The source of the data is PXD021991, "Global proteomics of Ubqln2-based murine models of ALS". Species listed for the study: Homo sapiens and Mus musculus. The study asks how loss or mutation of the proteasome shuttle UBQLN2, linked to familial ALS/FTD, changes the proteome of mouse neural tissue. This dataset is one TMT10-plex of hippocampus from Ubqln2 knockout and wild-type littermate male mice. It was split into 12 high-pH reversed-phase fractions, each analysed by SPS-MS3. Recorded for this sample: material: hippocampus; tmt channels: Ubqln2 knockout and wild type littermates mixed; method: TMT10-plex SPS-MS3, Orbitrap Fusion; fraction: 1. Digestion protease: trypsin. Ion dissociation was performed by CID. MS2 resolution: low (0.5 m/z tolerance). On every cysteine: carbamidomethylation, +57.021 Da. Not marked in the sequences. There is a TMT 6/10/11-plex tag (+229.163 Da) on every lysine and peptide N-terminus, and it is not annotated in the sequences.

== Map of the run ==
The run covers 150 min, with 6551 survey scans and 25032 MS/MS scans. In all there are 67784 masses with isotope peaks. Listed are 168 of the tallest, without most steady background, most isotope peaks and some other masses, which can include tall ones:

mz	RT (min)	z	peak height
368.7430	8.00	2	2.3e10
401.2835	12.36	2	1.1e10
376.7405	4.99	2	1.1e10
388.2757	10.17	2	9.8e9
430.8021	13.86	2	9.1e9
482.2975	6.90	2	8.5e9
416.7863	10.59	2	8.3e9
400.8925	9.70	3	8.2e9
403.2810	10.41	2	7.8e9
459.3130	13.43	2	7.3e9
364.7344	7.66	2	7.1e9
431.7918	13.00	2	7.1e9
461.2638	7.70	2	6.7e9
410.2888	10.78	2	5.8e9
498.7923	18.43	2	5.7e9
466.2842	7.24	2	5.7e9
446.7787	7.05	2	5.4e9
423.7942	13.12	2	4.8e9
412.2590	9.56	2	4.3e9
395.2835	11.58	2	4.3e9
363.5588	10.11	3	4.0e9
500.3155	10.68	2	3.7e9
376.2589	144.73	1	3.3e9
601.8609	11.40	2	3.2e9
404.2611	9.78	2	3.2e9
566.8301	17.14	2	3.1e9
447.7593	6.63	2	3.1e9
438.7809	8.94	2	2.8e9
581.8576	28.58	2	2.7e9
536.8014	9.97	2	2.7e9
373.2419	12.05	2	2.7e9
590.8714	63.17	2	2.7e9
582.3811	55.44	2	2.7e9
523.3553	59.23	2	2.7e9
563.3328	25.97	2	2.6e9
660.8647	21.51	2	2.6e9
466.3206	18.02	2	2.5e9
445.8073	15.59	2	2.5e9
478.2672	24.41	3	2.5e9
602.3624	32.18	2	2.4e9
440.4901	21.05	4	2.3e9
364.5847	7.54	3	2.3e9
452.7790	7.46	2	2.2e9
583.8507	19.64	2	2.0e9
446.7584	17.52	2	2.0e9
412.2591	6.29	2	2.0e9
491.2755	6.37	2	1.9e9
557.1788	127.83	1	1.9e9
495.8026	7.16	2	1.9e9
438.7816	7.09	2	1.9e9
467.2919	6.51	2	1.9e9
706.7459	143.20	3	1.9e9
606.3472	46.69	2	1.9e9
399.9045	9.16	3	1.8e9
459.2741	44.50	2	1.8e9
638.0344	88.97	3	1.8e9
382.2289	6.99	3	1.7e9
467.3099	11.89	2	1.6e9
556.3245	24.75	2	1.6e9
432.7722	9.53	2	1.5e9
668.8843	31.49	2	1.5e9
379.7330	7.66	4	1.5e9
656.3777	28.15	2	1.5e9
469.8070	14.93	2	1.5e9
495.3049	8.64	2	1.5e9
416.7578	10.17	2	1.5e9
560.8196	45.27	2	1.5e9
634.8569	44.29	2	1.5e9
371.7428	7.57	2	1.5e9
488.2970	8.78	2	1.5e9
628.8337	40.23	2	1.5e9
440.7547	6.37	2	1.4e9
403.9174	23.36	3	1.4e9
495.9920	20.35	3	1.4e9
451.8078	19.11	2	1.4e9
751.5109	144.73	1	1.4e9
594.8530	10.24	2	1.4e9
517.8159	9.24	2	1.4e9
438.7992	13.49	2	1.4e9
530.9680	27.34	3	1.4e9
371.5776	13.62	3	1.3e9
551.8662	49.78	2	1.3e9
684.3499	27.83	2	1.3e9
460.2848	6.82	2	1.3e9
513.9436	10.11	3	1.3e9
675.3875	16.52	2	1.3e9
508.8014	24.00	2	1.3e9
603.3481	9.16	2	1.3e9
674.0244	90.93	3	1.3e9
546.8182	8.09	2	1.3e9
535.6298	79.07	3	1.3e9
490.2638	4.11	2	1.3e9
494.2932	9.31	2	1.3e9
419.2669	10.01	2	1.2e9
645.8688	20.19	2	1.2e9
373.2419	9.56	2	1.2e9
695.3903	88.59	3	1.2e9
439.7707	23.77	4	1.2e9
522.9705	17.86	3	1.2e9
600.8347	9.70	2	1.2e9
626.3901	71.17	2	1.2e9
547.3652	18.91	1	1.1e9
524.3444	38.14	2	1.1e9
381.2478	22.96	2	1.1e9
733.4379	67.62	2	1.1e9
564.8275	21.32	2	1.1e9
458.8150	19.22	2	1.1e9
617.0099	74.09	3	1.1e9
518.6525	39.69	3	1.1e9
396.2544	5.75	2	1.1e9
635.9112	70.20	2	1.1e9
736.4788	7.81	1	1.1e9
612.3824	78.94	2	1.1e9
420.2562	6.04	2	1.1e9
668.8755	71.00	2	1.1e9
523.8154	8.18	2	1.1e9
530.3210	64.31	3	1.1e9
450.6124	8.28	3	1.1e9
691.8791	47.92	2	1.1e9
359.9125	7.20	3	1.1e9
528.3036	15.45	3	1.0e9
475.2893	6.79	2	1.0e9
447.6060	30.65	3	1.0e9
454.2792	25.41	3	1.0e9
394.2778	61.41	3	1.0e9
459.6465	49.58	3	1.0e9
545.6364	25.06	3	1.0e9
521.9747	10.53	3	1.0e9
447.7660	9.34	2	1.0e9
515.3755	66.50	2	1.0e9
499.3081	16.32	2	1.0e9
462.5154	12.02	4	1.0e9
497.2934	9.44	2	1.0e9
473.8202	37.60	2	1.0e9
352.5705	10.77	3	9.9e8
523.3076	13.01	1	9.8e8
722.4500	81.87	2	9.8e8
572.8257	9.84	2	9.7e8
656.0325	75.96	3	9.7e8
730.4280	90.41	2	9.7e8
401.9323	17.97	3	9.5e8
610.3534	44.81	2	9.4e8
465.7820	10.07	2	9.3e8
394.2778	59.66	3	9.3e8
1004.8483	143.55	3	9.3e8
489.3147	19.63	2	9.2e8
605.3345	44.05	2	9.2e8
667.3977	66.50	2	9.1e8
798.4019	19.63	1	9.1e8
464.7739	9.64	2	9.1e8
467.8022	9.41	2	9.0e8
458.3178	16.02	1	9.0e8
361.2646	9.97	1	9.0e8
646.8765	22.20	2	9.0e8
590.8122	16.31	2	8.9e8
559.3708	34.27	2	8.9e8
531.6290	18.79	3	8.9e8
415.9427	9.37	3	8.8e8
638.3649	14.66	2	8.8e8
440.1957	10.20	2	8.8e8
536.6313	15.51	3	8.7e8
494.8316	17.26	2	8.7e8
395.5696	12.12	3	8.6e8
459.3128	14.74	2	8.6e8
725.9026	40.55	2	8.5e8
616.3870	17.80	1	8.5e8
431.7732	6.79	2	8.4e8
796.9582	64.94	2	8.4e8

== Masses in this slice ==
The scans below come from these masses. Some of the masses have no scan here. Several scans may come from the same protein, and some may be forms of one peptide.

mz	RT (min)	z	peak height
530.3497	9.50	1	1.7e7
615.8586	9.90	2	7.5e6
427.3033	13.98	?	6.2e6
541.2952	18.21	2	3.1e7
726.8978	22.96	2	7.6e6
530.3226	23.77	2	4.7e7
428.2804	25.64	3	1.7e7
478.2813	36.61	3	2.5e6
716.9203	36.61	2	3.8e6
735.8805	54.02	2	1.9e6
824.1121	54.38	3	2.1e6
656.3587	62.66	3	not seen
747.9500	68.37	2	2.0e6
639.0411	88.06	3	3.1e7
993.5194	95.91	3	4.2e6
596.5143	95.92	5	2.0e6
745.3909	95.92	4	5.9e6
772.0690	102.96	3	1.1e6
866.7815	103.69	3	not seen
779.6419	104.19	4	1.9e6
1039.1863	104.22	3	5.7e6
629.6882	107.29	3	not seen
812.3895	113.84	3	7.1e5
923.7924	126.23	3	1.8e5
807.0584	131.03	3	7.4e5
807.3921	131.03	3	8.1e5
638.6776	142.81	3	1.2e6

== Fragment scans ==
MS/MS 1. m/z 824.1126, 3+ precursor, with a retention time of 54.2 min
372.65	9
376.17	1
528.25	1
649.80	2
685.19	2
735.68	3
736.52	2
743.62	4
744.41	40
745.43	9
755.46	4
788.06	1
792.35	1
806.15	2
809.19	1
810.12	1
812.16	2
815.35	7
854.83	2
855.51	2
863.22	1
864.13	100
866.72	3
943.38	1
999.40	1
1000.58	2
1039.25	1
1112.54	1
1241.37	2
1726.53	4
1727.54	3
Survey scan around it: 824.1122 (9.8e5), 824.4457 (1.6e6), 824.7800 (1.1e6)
Match: VAQPDSTALEGATGQAPPSSK [90%]
Protein: CaM kinase-like vesicle-associated protein (Camkv, Q3UHL1)
Fragment matches: y5^2 (372.65), y1 (376.17), b3 (528.25), b13^2 (735.68), y5 (744.41), y5 iso1 (745.43), b14-H2O^2 (755.46), y6 (815.35), b16-H2O^2 (854.83), b16^2 (864.13), b8 (999.40), y8 (1000.58), b9 (1112.54)

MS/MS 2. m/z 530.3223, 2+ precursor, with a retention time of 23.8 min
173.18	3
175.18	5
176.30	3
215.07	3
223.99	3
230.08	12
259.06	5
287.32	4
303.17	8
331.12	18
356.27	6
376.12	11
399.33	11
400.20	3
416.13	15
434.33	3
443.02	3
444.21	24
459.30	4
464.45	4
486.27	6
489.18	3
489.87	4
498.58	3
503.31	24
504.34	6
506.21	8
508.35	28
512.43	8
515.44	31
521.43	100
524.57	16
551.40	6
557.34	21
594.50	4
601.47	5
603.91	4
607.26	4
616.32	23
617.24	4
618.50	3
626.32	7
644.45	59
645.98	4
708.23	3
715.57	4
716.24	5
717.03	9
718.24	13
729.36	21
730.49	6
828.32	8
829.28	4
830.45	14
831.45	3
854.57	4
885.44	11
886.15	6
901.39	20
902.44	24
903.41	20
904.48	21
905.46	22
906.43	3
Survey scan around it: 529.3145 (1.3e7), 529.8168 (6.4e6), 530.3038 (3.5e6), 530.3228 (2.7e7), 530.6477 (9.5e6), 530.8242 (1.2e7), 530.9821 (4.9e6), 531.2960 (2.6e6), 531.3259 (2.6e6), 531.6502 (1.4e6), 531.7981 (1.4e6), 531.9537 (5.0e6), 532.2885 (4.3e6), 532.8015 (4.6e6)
Match: TLLSPSGR [99%]
Protein: Cyclin-dependent kinase-like 5 (Cdkl5, Q3UTQ8)
Fragment matches: y1 (175.18), y2-NH3 (215.07), a1 (303.17), b1 (331.12), y4 (416.13), b2 (444.21), y5 (503.31), y5 iso1 (504.34), p-H2O^2 (521.43), b3 (557.34), y6 (616.32), y6 iso1 (617.24), b4-H2O (626.32), b4 (644.45), y7 (729.36), y7 iso1 (730.49), b6 (828.32), b6 iso1 (829.28), b7 (885.44)

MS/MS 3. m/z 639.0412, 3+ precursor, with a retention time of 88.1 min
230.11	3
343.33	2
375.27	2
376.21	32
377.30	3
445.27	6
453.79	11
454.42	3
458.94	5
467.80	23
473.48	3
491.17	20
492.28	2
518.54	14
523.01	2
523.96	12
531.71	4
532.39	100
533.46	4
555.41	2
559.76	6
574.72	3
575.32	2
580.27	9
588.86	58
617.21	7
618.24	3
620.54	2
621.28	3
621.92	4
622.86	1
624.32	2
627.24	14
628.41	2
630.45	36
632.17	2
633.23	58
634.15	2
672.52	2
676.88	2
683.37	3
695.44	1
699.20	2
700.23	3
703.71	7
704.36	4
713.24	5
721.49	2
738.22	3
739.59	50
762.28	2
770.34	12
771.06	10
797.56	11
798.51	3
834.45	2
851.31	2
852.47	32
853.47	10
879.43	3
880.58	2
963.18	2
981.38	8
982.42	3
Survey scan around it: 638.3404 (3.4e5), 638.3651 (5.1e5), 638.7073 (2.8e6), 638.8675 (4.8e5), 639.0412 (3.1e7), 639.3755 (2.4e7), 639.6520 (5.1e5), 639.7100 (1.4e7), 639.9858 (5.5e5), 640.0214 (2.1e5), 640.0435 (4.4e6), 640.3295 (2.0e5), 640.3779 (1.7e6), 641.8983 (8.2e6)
Match: IVIAGNHELTFDK [99%]
Protein: Metallophosphoesterase MPPED2 (Mpped2, Q9CZJ0)
Fragment matches: b1 (343.33), y1 (376.21), y1 iso1 (377.30), b7^2 (467.80), y2 (491.17), y2 iso1 (492.28), b8^2 (532.39), y7^2 (559.76), b9-NH3^2 or b9-H2O^2 (580.27), b9^2 (588.86), y3-NH3 (621.28), b10-H2O^2 (630.45), p-H2O^3 (633.23), b5 (683.37), y4 (739.59), b12^2 (770.34), b6 (797.56), b6 iso1 (798.51), y5 (852.47), y5 iso1 (853.47), y6 (981.38), y6 iso1 (982.42)

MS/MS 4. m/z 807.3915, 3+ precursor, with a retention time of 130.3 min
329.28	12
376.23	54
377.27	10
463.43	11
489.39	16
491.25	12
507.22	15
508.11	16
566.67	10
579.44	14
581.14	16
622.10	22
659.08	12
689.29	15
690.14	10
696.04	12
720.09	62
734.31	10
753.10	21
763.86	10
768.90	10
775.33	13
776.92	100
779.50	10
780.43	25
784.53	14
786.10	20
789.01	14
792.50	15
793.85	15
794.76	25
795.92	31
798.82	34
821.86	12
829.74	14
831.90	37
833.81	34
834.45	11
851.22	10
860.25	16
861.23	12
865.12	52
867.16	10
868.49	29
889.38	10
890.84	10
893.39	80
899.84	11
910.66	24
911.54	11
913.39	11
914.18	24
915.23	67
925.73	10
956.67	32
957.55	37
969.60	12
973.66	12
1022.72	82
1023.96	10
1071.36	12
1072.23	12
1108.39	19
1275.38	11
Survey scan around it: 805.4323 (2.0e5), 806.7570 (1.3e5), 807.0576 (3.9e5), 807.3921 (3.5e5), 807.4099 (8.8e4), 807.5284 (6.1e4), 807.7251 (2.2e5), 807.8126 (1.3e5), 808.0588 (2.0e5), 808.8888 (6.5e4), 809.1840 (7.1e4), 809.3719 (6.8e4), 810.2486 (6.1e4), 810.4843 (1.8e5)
Match: SFDPQENLDYLDMDMK as its M+1 isotope [70%] / SFDPQEN[+0.9840]LDYLDMDMK [20%]
Deamidation and a 13C precursor both add about 1 Da.
Protein: Guanine nucleotide exchange protein SMCR8 (Smcr8, Q3UMB5)
Fragment matches (best match): y1 (376.23), y1 iso1 (377.27), y6^2 (491.25), y2 (507.22), y3 (622.10), b10^2 (720.09), y4 (753.10), b12^2 (833.81), y5-NH3 (851.22), y5 (868.49), b6-H2O (915.23), b14^2 (956.67), b15^2 (1022.72), b9 (1275.38)

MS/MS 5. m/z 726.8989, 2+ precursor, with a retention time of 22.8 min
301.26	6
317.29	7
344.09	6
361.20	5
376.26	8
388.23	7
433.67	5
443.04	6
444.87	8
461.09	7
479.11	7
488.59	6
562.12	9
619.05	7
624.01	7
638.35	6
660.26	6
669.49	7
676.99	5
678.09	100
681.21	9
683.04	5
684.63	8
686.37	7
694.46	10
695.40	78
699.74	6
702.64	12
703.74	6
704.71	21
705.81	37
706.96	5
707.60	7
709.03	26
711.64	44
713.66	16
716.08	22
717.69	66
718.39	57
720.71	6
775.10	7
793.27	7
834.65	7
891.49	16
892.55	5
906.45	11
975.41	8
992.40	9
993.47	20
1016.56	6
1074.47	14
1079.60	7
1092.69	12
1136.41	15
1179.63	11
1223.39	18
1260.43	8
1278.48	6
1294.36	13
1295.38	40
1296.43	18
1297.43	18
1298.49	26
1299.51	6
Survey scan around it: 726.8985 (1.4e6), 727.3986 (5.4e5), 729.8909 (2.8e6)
Match: SGSTGSSLSVSVR [99%]
Protein: Brefeldin A-inhibited guanine nucleotide-exchange protein 3 (Arfgef3, Q3UGY8)
Fragment matches: b1 (317.29), y3-NH3 (344.09), y3 (361.20), y6 (660.26), p-H2O^2 (717.69), b7 (793.27), y9 (891.49), y9 iso1 (892.55), b8 (906.45), b9-H2O or y10-NH3 (975.41), y10 (992.40), b9 (993.47), b10-H2O (1074.47), y11 (1079.60), b10 (1092.69), b11 (1179.63)

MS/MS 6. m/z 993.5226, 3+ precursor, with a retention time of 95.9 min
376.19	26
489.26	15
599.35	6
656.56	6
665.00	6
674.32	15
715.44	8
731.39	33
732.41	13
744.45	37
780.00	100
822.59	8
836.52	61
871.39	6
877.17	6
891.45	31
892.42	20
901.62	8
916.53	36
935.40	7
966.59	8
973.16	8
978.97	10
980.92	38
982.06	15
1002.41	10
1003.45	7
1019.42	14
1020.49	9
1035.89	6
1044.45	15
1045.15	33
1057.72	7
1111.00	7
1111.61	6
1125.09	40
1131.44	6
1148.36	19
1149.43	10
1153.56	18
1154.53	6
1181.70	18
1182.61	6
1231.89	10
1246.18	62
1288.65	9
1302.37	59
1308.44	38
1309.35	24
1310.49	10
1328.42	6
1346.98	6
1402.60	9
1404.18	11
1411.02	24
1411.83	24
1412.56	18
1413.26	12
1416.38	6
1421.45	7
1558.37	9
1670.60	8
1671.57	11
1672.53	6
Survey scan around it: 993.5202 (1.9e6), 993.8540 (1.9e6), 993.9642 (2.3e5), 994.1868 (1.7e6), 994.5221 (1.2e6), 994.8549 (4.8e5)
Match: GNVRPFPVTMTGAICEQCGGQIK [99%]
Protein: Prickle-like protein 2 (Prickle2, Q80Y24)
Fragment matches: y1 (376.19), y2 (489.26), b10^2 (665.00), y4 (674.32), b11^2 (715.44), y5 (731.39), y5 iso1 (732.41), y6 (891.45), y6 iso1 (892.42), b16^2 (980.92), y7-NH3 (1002.41), y7-NH3 iso1 (1003.45), y7 (1019.42), y7 iso1 (1020.49), b17^2 (1044.45), y8-NH3 (1131.44), y8 (1148.36), y8 iso1 (1149.43), b20^2 (1181.70), b22^2 (1302.37), y9 (1308.44), y9 iso1 (1309.35)

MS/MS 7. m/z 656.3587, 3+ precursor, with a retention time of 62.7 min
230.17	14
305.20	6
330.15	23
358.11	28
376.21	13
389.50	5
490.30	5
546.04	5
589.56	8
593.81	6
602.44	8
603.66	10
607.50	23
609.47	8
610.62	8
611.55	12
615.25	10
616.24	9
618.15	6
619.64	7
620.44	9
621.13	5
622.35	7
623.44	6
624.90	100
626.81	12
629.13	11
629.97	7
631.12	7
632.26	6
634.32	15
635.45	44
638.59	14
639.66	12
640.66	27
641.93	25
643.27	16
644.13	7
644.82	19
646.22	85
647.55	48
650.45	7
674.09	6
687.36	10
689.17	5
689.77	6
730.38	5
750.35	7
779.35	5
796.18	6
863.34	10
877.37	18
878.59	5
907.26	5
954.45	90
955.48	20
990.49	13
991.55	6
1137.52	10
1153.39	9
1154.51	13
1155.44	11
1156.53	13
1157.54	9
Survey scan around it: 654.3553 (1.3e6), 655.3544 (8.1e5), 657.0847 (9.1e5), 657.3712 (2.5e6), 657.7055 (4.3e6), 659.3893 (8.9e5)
Match: none found

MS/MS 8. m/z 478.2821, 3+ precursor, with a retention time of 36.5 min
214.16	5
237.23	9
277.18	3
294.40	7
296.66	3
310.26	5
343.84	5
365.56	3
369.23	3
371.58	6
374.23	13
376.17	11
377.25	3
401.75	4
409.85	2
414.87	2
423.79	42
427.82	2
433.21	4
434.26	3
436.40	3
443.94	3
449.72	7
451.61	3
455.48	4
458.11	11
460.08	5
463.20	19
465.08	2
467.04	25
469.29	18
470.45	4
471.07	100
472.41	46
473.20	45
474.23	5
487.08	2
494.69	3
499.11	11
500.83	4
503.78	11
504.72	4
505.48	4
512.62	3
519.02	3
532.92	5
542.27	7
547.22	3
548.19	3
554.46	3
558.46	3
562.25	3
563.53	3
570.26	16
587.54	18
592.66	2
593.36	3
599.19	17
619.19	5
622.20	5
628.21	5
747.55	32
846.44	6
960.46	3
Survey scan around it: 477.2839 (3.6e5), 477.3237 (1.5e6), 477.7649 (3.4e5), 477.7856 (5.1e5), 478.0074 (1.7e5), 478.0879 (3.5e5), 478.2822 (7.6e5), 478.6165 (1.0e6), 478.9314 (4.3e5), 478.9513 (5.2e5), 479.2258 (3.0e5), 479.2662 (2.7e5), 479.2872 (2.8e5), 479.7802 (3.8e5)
Match: FNGAQVNPK [99%]
Protein: Sacsin (Sacs, Q9JLC8)
Fragment matches: y2^2 (237.23), y4^2 (343.84), b5^2 (374.23), y1 (376.17), b6^2 (423.79), a2 (463.20), b3 (548.19), y3-NH3 (570.26), y3 (587.54), b4 (619.19), b5 (747.55), b6 (846.44), b7 (960.46)

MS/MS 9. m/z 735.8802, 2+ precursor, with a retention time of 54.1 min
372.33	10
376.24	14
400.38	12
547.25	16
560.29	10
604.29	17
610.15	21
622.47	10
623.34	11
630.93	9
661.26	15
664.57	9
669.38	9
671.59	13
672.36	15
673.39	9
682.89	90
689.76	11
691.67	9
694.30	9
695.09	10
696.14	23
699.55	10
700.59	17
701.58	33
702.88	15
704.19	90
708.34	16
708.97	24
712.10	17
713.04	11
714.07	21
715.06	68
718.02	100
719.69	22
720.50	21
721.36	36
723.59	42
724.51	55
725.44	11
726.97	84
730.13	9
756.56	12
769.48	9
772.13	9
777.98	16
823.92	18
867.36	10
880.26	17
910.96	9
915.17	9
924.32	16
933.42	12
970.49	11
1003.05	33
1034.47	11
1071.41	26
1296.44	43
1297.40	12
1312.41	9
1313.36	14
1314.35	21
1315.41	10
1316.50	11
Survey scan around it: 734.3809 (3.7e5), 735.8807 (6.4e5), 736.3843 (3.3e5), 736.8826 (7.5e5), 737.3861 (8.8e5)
Match: GLFGGSGQTFDR [99%]
Protein: Syntaxin-binding protein 5-like (Stxbp5l, Q5DQR4)
Fragment matches: b3 (547.25), b4 (604.29), b5 (661.26), p-H2O^2 (726.97), y8 (867.36), y9 (924.32), b8 (933.42), b9 (1034.47), y10 (1071.41), b11 (1296.44), b11 iso1 (1297.40)

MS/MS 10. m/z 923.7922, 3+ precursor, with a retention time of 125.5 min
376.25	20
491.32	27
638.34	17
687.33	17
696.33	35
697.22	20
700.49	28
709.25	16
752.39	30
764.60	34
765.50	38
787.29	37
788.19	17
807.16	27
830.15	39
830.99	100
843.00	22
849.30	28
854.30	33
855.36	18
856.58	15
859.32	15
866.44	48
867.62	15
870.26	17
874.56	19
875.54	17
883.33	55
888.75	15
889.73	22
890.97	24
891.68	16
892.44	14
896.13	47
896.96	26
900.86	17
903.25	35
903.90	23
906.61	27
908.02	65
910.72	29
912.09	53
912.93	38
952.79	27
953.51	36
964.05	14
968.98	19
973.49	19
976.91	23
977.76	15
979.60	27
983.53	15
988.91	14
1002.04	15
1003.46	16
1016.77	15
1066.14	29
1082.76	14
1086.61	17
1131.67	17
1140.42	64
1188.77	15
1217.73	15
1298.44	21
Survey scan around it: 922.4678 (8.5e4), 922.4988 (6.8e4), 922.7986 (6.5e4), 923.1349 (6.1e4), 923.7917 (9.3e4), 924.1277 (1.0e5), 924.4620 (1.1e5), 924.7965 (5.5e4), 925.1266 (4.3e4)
Match: QCQQQADEVTEIMLNNFDK [90%]
Protein: Vesicle-associated membrane protein 5 (Vamp5, Q9Z2P8)
Fragment matches: y1 (376.25), y2 (491.32), y3 (638.34), b10-H2O^2 (700.49), b10^2 (709.25), y4 (752.39), b12^2 (830.15), y5 (866.44), y5 iso1 (867.62), b13^2 (896.13), b14^2 (952.79), b6 (973.49), y6 (979.60), b17^2 (1140.42), b18-H2O^2 (1188.77), b8 (1217.73)

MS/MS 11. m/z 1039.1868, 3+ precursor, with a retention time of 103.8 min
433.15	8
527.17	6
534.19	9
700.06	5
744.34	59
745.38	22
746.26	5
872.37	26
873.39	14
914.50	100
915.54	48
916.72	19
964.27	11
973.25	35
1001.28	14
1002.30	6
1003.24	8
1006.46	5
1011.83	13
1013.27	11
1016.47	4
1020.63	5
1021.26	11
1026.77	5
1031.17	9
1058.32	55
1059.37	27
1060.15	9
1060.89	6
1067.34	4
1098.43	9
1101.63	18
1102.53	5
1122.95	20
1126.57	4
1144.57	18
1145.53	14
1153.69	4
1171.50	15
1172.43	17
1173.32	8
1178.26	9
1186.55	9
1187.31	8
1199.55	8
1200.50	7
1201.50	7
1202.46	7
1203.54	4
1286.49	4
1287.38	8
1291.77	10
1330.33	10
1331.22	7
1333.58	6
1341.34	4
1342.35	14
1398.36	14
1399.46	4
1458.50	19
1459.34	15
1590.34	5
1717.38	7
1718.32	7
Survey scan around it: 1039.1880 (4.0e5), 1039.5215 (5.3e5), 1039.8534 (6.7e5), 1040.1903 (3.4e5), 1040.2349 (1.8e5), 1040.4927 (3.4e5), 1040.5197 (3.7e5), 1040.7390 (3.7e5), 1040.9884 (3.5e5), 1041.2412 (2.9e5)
Match: PSLCQVPSTSSTDGAGGLLGEQPLTEER [99%]
Protein: Rho GTPase-activating protein 39 (Arhgap39, P59281)
Fragment matches: y3 (433.15), b3 (527.17), y4 (534.19), y13^2 (700.06), y6 (744.34), y6 iso1 (745.38), y7 (872.37), y7 iso1 (873.39), b6 (914.50), b18^2 (973.25), y8 (1001.28), y8 iso1 (1002.30), b19-H2O^2 (1020.63), y9 (1058.32), y9 iso1 (1059.37), b8 (1098.43), y22^2 (1101.63), b21^2 (1122.95), y10 (1171.50), b22^2 (1186.55), b9 (1199.55), b9 iso1 (1200.50), b10 (1286.49), b24^2 (1291.77), b25^2 (1342.35)

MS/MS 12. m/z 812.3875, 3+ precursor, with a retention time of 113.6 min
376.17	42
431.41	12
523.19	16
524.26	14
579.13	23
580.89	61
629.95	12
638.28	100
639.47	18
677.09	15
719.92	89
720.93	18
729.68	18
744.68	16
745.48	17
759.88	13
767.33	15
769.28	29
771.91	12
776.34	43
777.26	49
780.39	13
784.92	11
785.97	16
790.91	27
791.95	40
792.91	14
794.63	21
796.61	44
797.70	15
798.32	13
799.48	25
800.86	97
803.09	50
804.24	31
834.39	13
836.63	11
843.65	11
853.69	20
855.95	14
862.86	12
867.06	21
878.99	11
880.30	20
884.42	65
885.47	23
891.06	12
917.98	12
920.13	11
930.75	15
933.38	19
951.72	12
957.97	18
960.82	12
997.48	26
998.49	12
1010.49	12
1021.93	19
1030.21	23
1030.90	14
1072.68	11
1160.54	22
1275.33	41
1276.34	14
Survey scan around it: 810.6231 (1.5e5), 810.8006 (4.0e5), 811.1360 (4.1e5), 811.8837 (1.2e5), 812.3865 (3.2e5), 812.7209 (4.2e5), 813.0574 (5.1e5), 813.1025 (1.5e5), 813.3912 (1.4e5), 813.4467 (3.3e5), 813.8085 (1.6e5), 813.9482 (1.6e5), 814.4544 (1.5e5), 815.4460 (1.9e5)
Match: SFDPQENLDYLDMDM[+15.9949]K [98%]
Protein: Guanine nucleotide exchange protein SMCR8 (Smcr8, Q3UMB5)
Fragment matches: y1 (376.17), y2 (523.19), b3 (579.13), b8^2 (580.89), y3 or y8^2 (638.28), b10^2 (719.92), y4 (769.28), b11^2 (776.34), y12^2 (880.30), y5 (884.42), y5 iso1 (885.47), b6 (933.38), y6 (997.48), y6 iso1 (998.49), y7 or b8 (1160.54), y8 or b9 (1275.33)

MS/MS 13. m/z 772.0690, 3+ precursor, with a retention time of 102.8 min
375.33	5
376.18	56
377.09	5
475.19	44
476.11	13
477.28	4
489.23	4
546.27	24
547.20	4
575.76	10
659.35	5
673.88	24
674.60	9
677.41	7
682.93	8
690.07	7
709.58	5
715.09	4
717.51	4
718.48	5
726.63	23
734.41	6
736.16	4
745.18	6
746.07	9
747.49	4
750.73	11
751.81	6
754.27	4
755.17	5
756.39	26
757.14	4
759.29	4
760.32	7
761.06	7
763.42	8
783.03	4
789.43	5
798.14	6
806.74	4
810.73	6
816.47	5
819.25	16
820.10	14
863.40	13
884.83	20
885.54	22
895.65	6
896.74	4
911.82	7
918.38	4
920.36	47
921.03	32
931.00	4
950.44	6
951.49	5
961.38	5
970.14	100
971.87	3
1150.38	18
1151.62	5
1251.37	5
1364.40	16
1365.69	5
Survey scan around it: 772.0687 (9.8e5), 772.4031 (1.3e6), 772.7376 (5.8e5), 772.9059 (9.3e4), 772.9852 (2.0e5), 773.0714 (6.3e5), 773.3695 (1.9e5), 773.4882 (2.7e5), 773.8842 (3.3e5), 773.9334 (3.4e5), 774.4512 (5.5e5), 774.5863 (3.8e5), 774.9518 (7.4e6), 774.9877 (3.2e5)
Match: YDPESDTLTLSGEMAVK [99%]
Protein: Thyroid hormone receptor alpha (Thra, P63058)
Fragment matches: y1 (376.18), y1 iso1 (377.09), y2 (475.19), y2 iso1 (476.11), y3 (546.27), y3 iso1 (547.20), b8^2 (575.76), y4-H2O (659.35), b10-H2O^2 (673.88), y4 (677.41), b10^2 (682.93), y11^2 (690.07), b11^2 (726.63), b4 (734.41), b12-H2O^2 (746.07), y12^2 (747.49), y5-NH3 (789.43), b13^2 (819.25), y6 (863.40), b14^2 (884.83), b6-H2O (918.38), b15^2 (920.36), y7 (950.44), b16^2 (970.14), b8 (1150.38), b9 (1251.37), b10 (1364.40)

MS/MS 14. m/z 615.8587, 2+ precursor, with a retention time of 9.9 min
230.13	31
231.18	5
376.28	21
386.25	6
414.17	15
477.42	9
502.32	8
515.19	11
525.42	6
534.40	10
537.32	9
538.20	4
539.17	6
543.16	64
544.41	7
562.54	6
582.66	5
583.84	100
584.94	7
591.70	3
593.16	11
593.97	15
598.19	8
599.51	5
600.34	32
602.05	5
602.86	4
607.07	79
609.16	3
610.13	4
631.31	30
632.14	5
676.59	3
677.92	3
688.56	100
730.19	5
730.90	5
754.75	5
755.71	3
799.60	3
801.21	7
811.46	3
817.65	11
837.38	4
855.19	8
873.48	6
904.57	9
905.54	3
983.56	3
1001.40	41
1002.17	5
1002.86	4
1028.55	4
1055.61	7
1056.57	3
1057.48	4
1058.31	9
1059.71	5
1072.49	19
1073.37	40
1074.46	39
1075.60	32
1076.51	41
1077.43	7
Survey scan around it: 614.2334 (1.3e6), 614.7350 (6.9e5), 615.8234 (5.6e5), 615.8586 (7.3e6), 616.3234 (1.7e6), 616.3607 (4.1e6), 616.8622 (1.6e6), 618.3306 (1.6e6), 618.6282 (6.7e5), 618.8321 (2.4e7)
Match: PSEGPGTK [99%]
Protein: Cyclin-dependent kinase-like 5 (Cdkl5, Q3UTQ8)
Fragment matches: y1 (376.28), a2 (386.25), b2 (414.17), y2 (477.42), a3 (515.19), b3-H2O (525.42), y3 (534.40), b3 (543.16), b4 (600.34), p-H2O^2 (607.07), y4 (631.31), y4 iso1 (632.14), y5 (688.56), y6-H2O (799.60), y6 (817.65), b7-H2O (837.38), y7 (904.57), y7 iso1 (905.54)

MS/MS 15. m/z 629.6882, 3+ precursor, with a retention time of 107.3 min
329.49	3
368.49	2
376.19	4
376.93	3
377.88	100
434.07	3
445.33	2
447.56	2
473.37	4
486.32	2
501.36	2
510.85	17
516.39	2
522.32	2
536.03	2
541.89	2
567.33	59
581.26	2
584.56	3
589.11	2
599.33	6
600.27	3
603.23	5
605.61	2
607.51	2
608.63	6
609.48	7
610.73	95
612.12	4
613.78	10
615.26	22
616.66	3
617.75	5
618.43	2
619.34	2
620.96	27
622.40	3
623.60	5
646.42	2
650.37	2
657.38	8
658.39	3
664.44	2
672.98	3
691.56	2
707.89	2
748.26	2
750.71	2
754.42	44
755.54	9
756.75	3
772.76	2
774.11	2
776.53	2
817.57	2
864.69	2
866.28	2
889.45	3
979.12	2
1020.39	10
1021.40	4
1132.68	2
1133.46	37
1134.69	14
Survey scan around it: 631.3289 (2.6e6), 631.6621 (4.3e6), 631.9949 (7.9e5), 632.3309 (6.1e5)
Match: VGSGDMLMLPPSPK [99%]
Protein: Brefeldin A-inhibited guanine nucleotide-exchange protein 3 (Arfgef3, Q3UGY8)
Fragment matches: y1 (376.19), y5^2 (377.88), b8^2 (510.85), b9^2 (567.33), y4 (657.38), y4 iso1 (658.39), y5 (754.42), y5 iso1 (755.54), b7 (889.45), b8 (1020.39), b8 iso1 (1021.40), b9 (1133.46)

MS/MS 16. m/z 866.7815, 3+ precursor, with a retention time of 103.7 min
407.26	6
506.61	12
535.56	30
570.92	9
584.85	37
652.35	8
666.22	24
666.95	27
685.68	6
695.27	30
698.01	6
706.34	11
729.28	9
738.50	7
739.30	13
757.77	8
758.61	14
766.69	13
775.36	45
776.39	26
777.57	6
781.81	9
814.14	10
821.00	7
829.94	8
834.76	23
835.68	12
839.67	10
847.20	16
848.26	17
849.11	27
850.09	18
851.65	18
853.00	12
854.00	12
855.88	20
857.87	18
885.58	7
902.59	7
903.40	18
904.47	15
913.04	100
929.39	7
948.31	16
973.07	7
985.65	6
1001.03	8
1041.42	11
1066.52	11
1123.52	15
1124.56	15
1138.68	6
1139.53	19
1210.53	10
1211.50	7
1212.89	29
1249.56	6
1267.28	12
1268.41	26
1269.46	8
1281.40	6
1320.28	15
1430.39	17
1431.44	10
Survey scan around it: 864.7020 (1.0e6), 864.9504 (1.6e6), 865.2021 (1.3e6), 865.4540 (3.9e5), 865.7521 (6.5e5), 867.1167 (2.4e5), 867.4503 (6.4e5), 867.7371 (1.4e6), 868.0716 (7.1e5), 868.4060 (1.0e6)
Match: QYHLLQGVYGSGYQPEQVFR [99%]
Protein: CUGBP, Elav-like family member 5 (Celf5, D3Z4T1)
Fragment matches: b7^2 (535.56), b8^2 (584.85), b9^2 (666.22), b10^2 (695.27), b11^2 (738.50), b12-H2O^2 (757.77), y6 (775.36), y6 iso1 (776.39), b13^2 (848.26), y15^2 (857.87), y7-H2O (885.58), y7 (903.40), y8 (1066.52), y9 (1123.52), b18^2 (1139.53), y10 (1210.53), y10 iso1 (1211.50), b19^2 (1212.89), y11-H2O (1249.56)

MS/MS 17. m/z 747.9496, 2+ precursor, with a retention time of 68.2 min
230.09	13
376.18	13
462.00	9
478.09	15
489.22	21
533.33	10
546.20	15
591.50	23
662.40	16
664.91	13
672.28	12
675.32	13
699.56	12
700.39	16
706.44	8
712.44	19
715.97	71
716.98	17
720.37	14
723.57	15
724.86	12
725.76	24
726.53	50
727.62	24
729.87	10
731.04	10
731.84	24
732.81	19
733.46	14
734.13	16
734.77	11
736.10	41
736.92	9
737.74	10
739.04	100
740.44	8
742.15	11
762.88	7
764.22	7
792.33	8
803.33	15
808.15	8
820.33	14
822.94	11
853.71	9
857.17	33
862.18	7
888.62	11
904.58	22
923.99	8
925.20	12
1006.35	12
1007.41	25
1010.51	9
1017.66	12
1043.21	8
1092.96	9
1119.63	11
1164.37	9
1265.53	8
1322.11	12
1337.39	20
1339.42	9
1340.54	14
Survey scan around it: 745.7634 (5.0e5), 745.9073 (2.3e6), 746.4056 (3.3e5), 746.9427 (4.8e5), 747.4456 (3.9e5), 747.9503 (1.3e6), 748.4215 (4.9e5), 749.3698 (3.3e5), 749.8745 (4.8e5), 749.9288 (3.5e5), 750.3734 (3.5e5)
Match: TFITQQ[+0.9840]GIK [98%]
Protein: AP-2 complex subunit mu (Ap2m1, P84091)
Fragment matches: y1 (376.18), b2 (478.09), y2 (489.22), y3 (546.20), y4 (675.32), p-H2O^2 (739.04), a5 (792.33), y5 (803.33), b5 (820.33), y6 (904.58), b7 (1006.35), y7 (1017.66), b8 (1119.63), y8 (1164.37)

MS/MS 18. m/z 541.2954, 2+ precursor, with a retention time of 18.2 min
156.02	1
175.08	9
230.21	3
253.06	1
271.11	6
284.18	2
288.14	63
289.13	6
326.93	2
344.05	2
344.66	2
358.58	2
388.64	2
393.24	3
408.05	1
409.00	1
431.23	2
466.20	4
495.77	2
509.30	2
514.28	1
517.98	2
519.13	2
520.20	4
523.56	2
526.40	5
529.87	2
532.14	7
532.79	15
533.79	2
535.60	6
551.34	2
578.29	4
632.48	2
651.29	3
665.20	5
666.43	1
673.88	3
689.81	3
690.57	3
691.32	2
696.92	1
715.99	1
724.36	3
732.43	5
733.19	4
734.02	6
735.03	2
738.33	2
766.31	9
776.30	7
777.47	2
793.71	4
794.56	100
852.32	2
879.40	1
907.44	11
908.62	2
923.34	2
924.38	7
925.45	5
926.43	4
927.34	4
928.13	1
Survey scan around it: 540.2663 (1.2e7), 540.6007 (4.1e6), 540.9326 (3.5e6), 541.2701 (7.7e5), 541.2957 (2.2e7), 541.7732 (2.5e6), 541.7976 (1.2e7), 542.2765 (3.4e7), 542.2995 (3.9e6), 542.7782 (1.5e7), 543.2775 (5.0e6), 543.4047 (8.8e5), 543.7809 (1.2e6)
Match: NSFSEIR [95%]
Protein: Cyclin-dependent kinase-like 5 (Cdkl5, Q3UTQ8)
Fragment matches: y1 (175.08), y2-NH3 (271.11), y2 (288.14), b1 (344.05), b3 (578.29), y5 (651.29), b4 (665.20), y6 (738.33), a5 (766.31), b5-H2O (776.30), b5-H2O iso1 (777.47), b5 (794.56), b6 (907.44), b6 iso1 (908.62)

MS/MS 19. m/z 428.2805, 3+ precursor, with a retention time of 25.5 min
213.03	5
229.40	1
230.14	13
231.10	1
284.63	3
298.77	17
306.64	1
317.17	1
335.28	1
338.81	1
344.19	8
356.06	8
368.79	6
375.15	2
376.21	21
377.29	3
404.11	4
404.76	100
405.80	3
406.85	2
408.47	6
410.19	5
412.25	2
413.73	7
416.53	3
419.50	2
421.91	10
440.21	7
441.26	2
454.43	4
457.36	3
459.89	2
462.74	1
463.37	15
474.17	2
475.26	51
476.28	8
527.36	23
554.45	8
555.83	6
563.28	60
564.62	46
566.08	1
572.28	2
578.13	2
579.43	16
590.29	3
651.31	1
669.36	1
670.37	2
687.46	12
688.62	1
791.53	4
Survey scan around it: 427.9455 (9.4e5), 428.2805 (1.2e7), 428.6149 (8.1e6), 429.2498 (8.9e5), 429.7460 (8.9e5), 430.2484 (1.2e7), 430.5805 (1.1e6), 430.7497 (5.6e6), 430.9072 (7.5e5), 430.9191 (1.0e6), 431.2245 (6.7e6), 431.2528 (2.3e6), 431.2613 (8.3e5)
Match: PLRPDVK [85%] / none of these [15%]
Fragment matches: b3^2 (298.77), y4^2 (344.19), y1 (376.21), y1 iso1 (377.29), b5^2 (404.76), a2 (412.25), b2 (440.21), b2 iso1 (441.26), b6^2 (454.43), y2-H2O (457.36), y2 (475.26), y2 iso1 (476.28), b3-NH3 (579.43), y3 (590.29), y4 (687.46), y4 iso1 (688.62)

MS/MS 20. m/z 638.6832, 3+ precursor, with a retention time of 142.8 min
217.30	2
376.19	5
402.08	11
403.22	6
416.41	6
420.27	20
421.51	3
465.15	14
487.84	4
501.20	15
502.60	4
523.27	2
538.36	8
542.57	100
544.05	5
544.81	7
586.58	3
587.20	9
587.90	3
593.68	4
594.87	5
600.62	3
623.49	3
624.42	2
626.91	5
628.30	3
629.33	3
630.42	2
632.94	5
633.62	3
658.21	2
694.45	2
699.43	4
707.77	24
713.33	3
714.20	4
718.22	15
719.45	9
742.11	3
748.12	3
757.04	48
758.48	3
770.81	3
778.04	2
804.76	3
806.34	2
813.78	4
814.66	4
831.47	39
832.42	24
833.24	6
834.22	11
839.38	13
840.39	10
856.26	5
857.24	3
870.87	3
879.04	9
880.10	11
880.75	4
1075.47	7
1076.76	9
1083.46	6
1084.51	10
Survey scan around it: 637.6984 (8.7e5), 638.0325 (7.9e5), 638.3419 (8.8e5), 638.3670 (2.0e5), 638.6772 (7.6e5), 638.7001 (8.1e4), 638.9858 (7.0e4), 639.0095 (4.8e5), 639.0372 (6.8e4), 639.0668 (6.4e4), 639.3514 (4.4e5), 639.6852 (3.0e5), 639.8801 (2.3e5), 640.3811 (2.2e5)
Match: YPDLLPFPQIPNDR [90%]
Protein: Sacsin (Sacs, Q9JLC8)
Fragment matches: y7^2 (420.27), y4 (501.20), b7^2 (538.36), y9^2 (542.57), b3-H2O (587.20), b10^2 (707.77), b4 (718.22), b5 (831.47), b5 iso1 (832.42), y7 (839.38), b7 (1075.47), y9 (1083.46)

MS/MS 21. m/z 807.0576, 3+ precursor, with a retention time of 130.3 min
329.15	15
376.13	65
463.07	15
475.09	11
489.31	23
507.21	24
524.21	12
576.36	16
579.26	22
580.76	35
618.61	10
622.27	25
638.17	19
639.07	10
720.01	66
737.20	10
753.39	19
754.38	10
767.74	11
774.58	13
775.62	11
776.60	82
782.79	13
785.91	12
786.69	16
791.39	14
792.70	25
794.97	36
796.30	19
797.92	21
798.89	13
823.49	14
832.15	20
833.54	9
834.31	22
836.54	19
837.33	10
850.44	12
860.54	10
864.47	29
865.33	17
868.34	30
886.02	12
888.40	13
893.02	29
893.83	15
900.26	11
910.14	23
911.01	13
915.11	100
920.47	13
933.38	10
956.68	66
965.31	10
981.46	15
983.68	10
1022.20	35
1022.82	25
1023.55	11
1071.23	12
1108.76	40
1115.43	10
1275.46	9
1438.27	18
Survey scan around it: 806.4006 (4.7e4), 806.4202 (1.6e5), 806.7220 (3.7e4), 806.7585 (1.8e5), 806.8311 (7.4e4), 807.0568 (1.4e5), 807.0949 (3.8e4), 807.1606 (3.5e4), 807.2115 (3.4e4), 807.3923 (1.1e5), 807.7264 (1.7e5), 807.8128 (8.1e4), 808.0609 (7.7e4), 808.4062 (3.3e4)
Compared with scan 12, the neutral mass is about 15.99 Da lighter. Recurring here: scan 12's b3, b6, b8^2, b10^2, b11^2 and y1. Moved by the same mass: scan 12's y2 to 507.21, y4 to 753.39, y5 to 868.34, y6 to 981.46.
Match: SFDPQENLDYLDMDMK [99%]
Protein: Guanine nucleotide exchange protein SMCR8 (Smcr8, Q3UMB5)
Fragment matches: y1 (376.13), y2 (507.21), b3 (579.26), b8^2 (580.76), y3 (622.27), b9^2 (638.17), b10^2 (720.01), y4 (753.39), y4 iso1 (754.38), b11^2 (776.60), b12^2 (834.31), y5 (868.34), b6 (933.38), b14^2 (956.68), y6 (981.46), b15^2 (1022.20), b9 (1275.46)

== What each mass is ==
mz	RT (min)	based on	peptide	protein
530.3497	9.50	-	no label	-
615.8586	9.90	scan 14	PSEGPGTK	Cdkl5
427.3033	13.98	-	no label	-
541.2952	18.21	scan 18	NSFSEIR	Cdkl5
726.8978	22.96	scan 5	SGSTGSSLSVSVR	Arfgef3
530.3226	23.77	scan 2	TLLSPSGR	Cdkl5
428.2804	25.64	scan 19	PLRPDVK	-
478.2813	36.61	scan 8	FNGAQVNPK	Sacs
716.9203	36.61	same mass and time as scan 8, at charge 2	FNGAQVNPK	Sacs
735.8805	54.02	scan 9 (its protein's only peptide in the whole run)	GLFGGSGQTFDR	Stxbp5l (rests on one peptide)
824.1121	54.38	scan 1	VAQPDSTALEGATGQAPPSSK	Camkv
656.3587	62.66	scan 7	no label	-
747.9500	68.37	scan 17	TFITQQ[+0.9840]GIK	Ap2m1
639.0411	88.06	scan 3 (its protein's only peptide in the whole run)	IVIAGNHELTFDK	Mpped2 (rests on one peptide)
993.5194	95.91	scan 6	GNVRPFPVTMTGAICEQCGGQIK	Prickle2
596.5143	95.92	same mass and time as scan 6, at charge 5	GNVRPFPVTMTGAICEQCGGQIK	Prickle2
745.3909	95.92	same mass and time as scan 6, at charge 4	GNVRPFPVTMTGAICEQCGGQIK	Prickle2
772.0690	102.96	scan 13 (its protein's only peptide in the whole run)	YDPESDTLTLSGEMAVK	Thra (rests on one peptide)
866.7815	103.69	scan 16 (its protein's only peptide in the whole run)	QYHLLQGVYGSGYQPEQVFR	Celf5 (rests on one peptide)
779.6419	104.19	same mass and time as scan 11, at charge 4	PSLCQVPSTSSTDGAGGLLGEQPLTEER	Arhgap39
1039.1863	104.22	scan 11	PSLCQVPSTSSTDGAGGLLGEQPLTEER	Arhgap39
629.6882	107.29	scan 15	VGSGDMLMLPPSPK	Arfgef3
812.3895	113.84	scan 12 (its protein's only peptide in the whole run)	SFDPQENLDYLDMDM[+15.9949]K	Smcr8 (rests on one peptide)
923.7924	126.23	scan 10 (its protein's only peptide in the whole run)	QCQQQADEVTEIMLNNFDK	Vamp5 (rests on one peptide)
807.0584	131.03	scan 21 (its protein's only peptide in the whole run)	SFDPQENLDYLDMDMK	Smcr8 (rests on one peptide)
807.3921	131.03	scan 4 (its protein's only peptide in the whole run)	SFDPQENLDYLDMDMK as its M+1 isotope (uncertain)	Smcr8 (rests on one peptide)
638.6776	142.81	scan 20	YPDLLPFPQIPNDR	Sacs

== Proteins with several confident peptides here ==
- Scans 2, 14 and 18: 3 peptides of Cyclin-dependent kinase-like 5 (Cdkl5, Q3UTQ8). These scans cover residues 425-432, 540-547 and 869-875 of its 938 residues.
- Scans 5 and 15: 2 peptides of Brefeldin A-inhibited guanine nucleotide-exchange protein 3 (Arfgef3, Q3UGY8). These scans cover residues 1973-1986 and 2088-2100 of its 2170 residues.
- Scans 8 and 20: 2 peptides of Sacsin (Sacs, Q9JLC8). These scans cover residues 3684-3692 and 4541-4554 of its 4582 residues.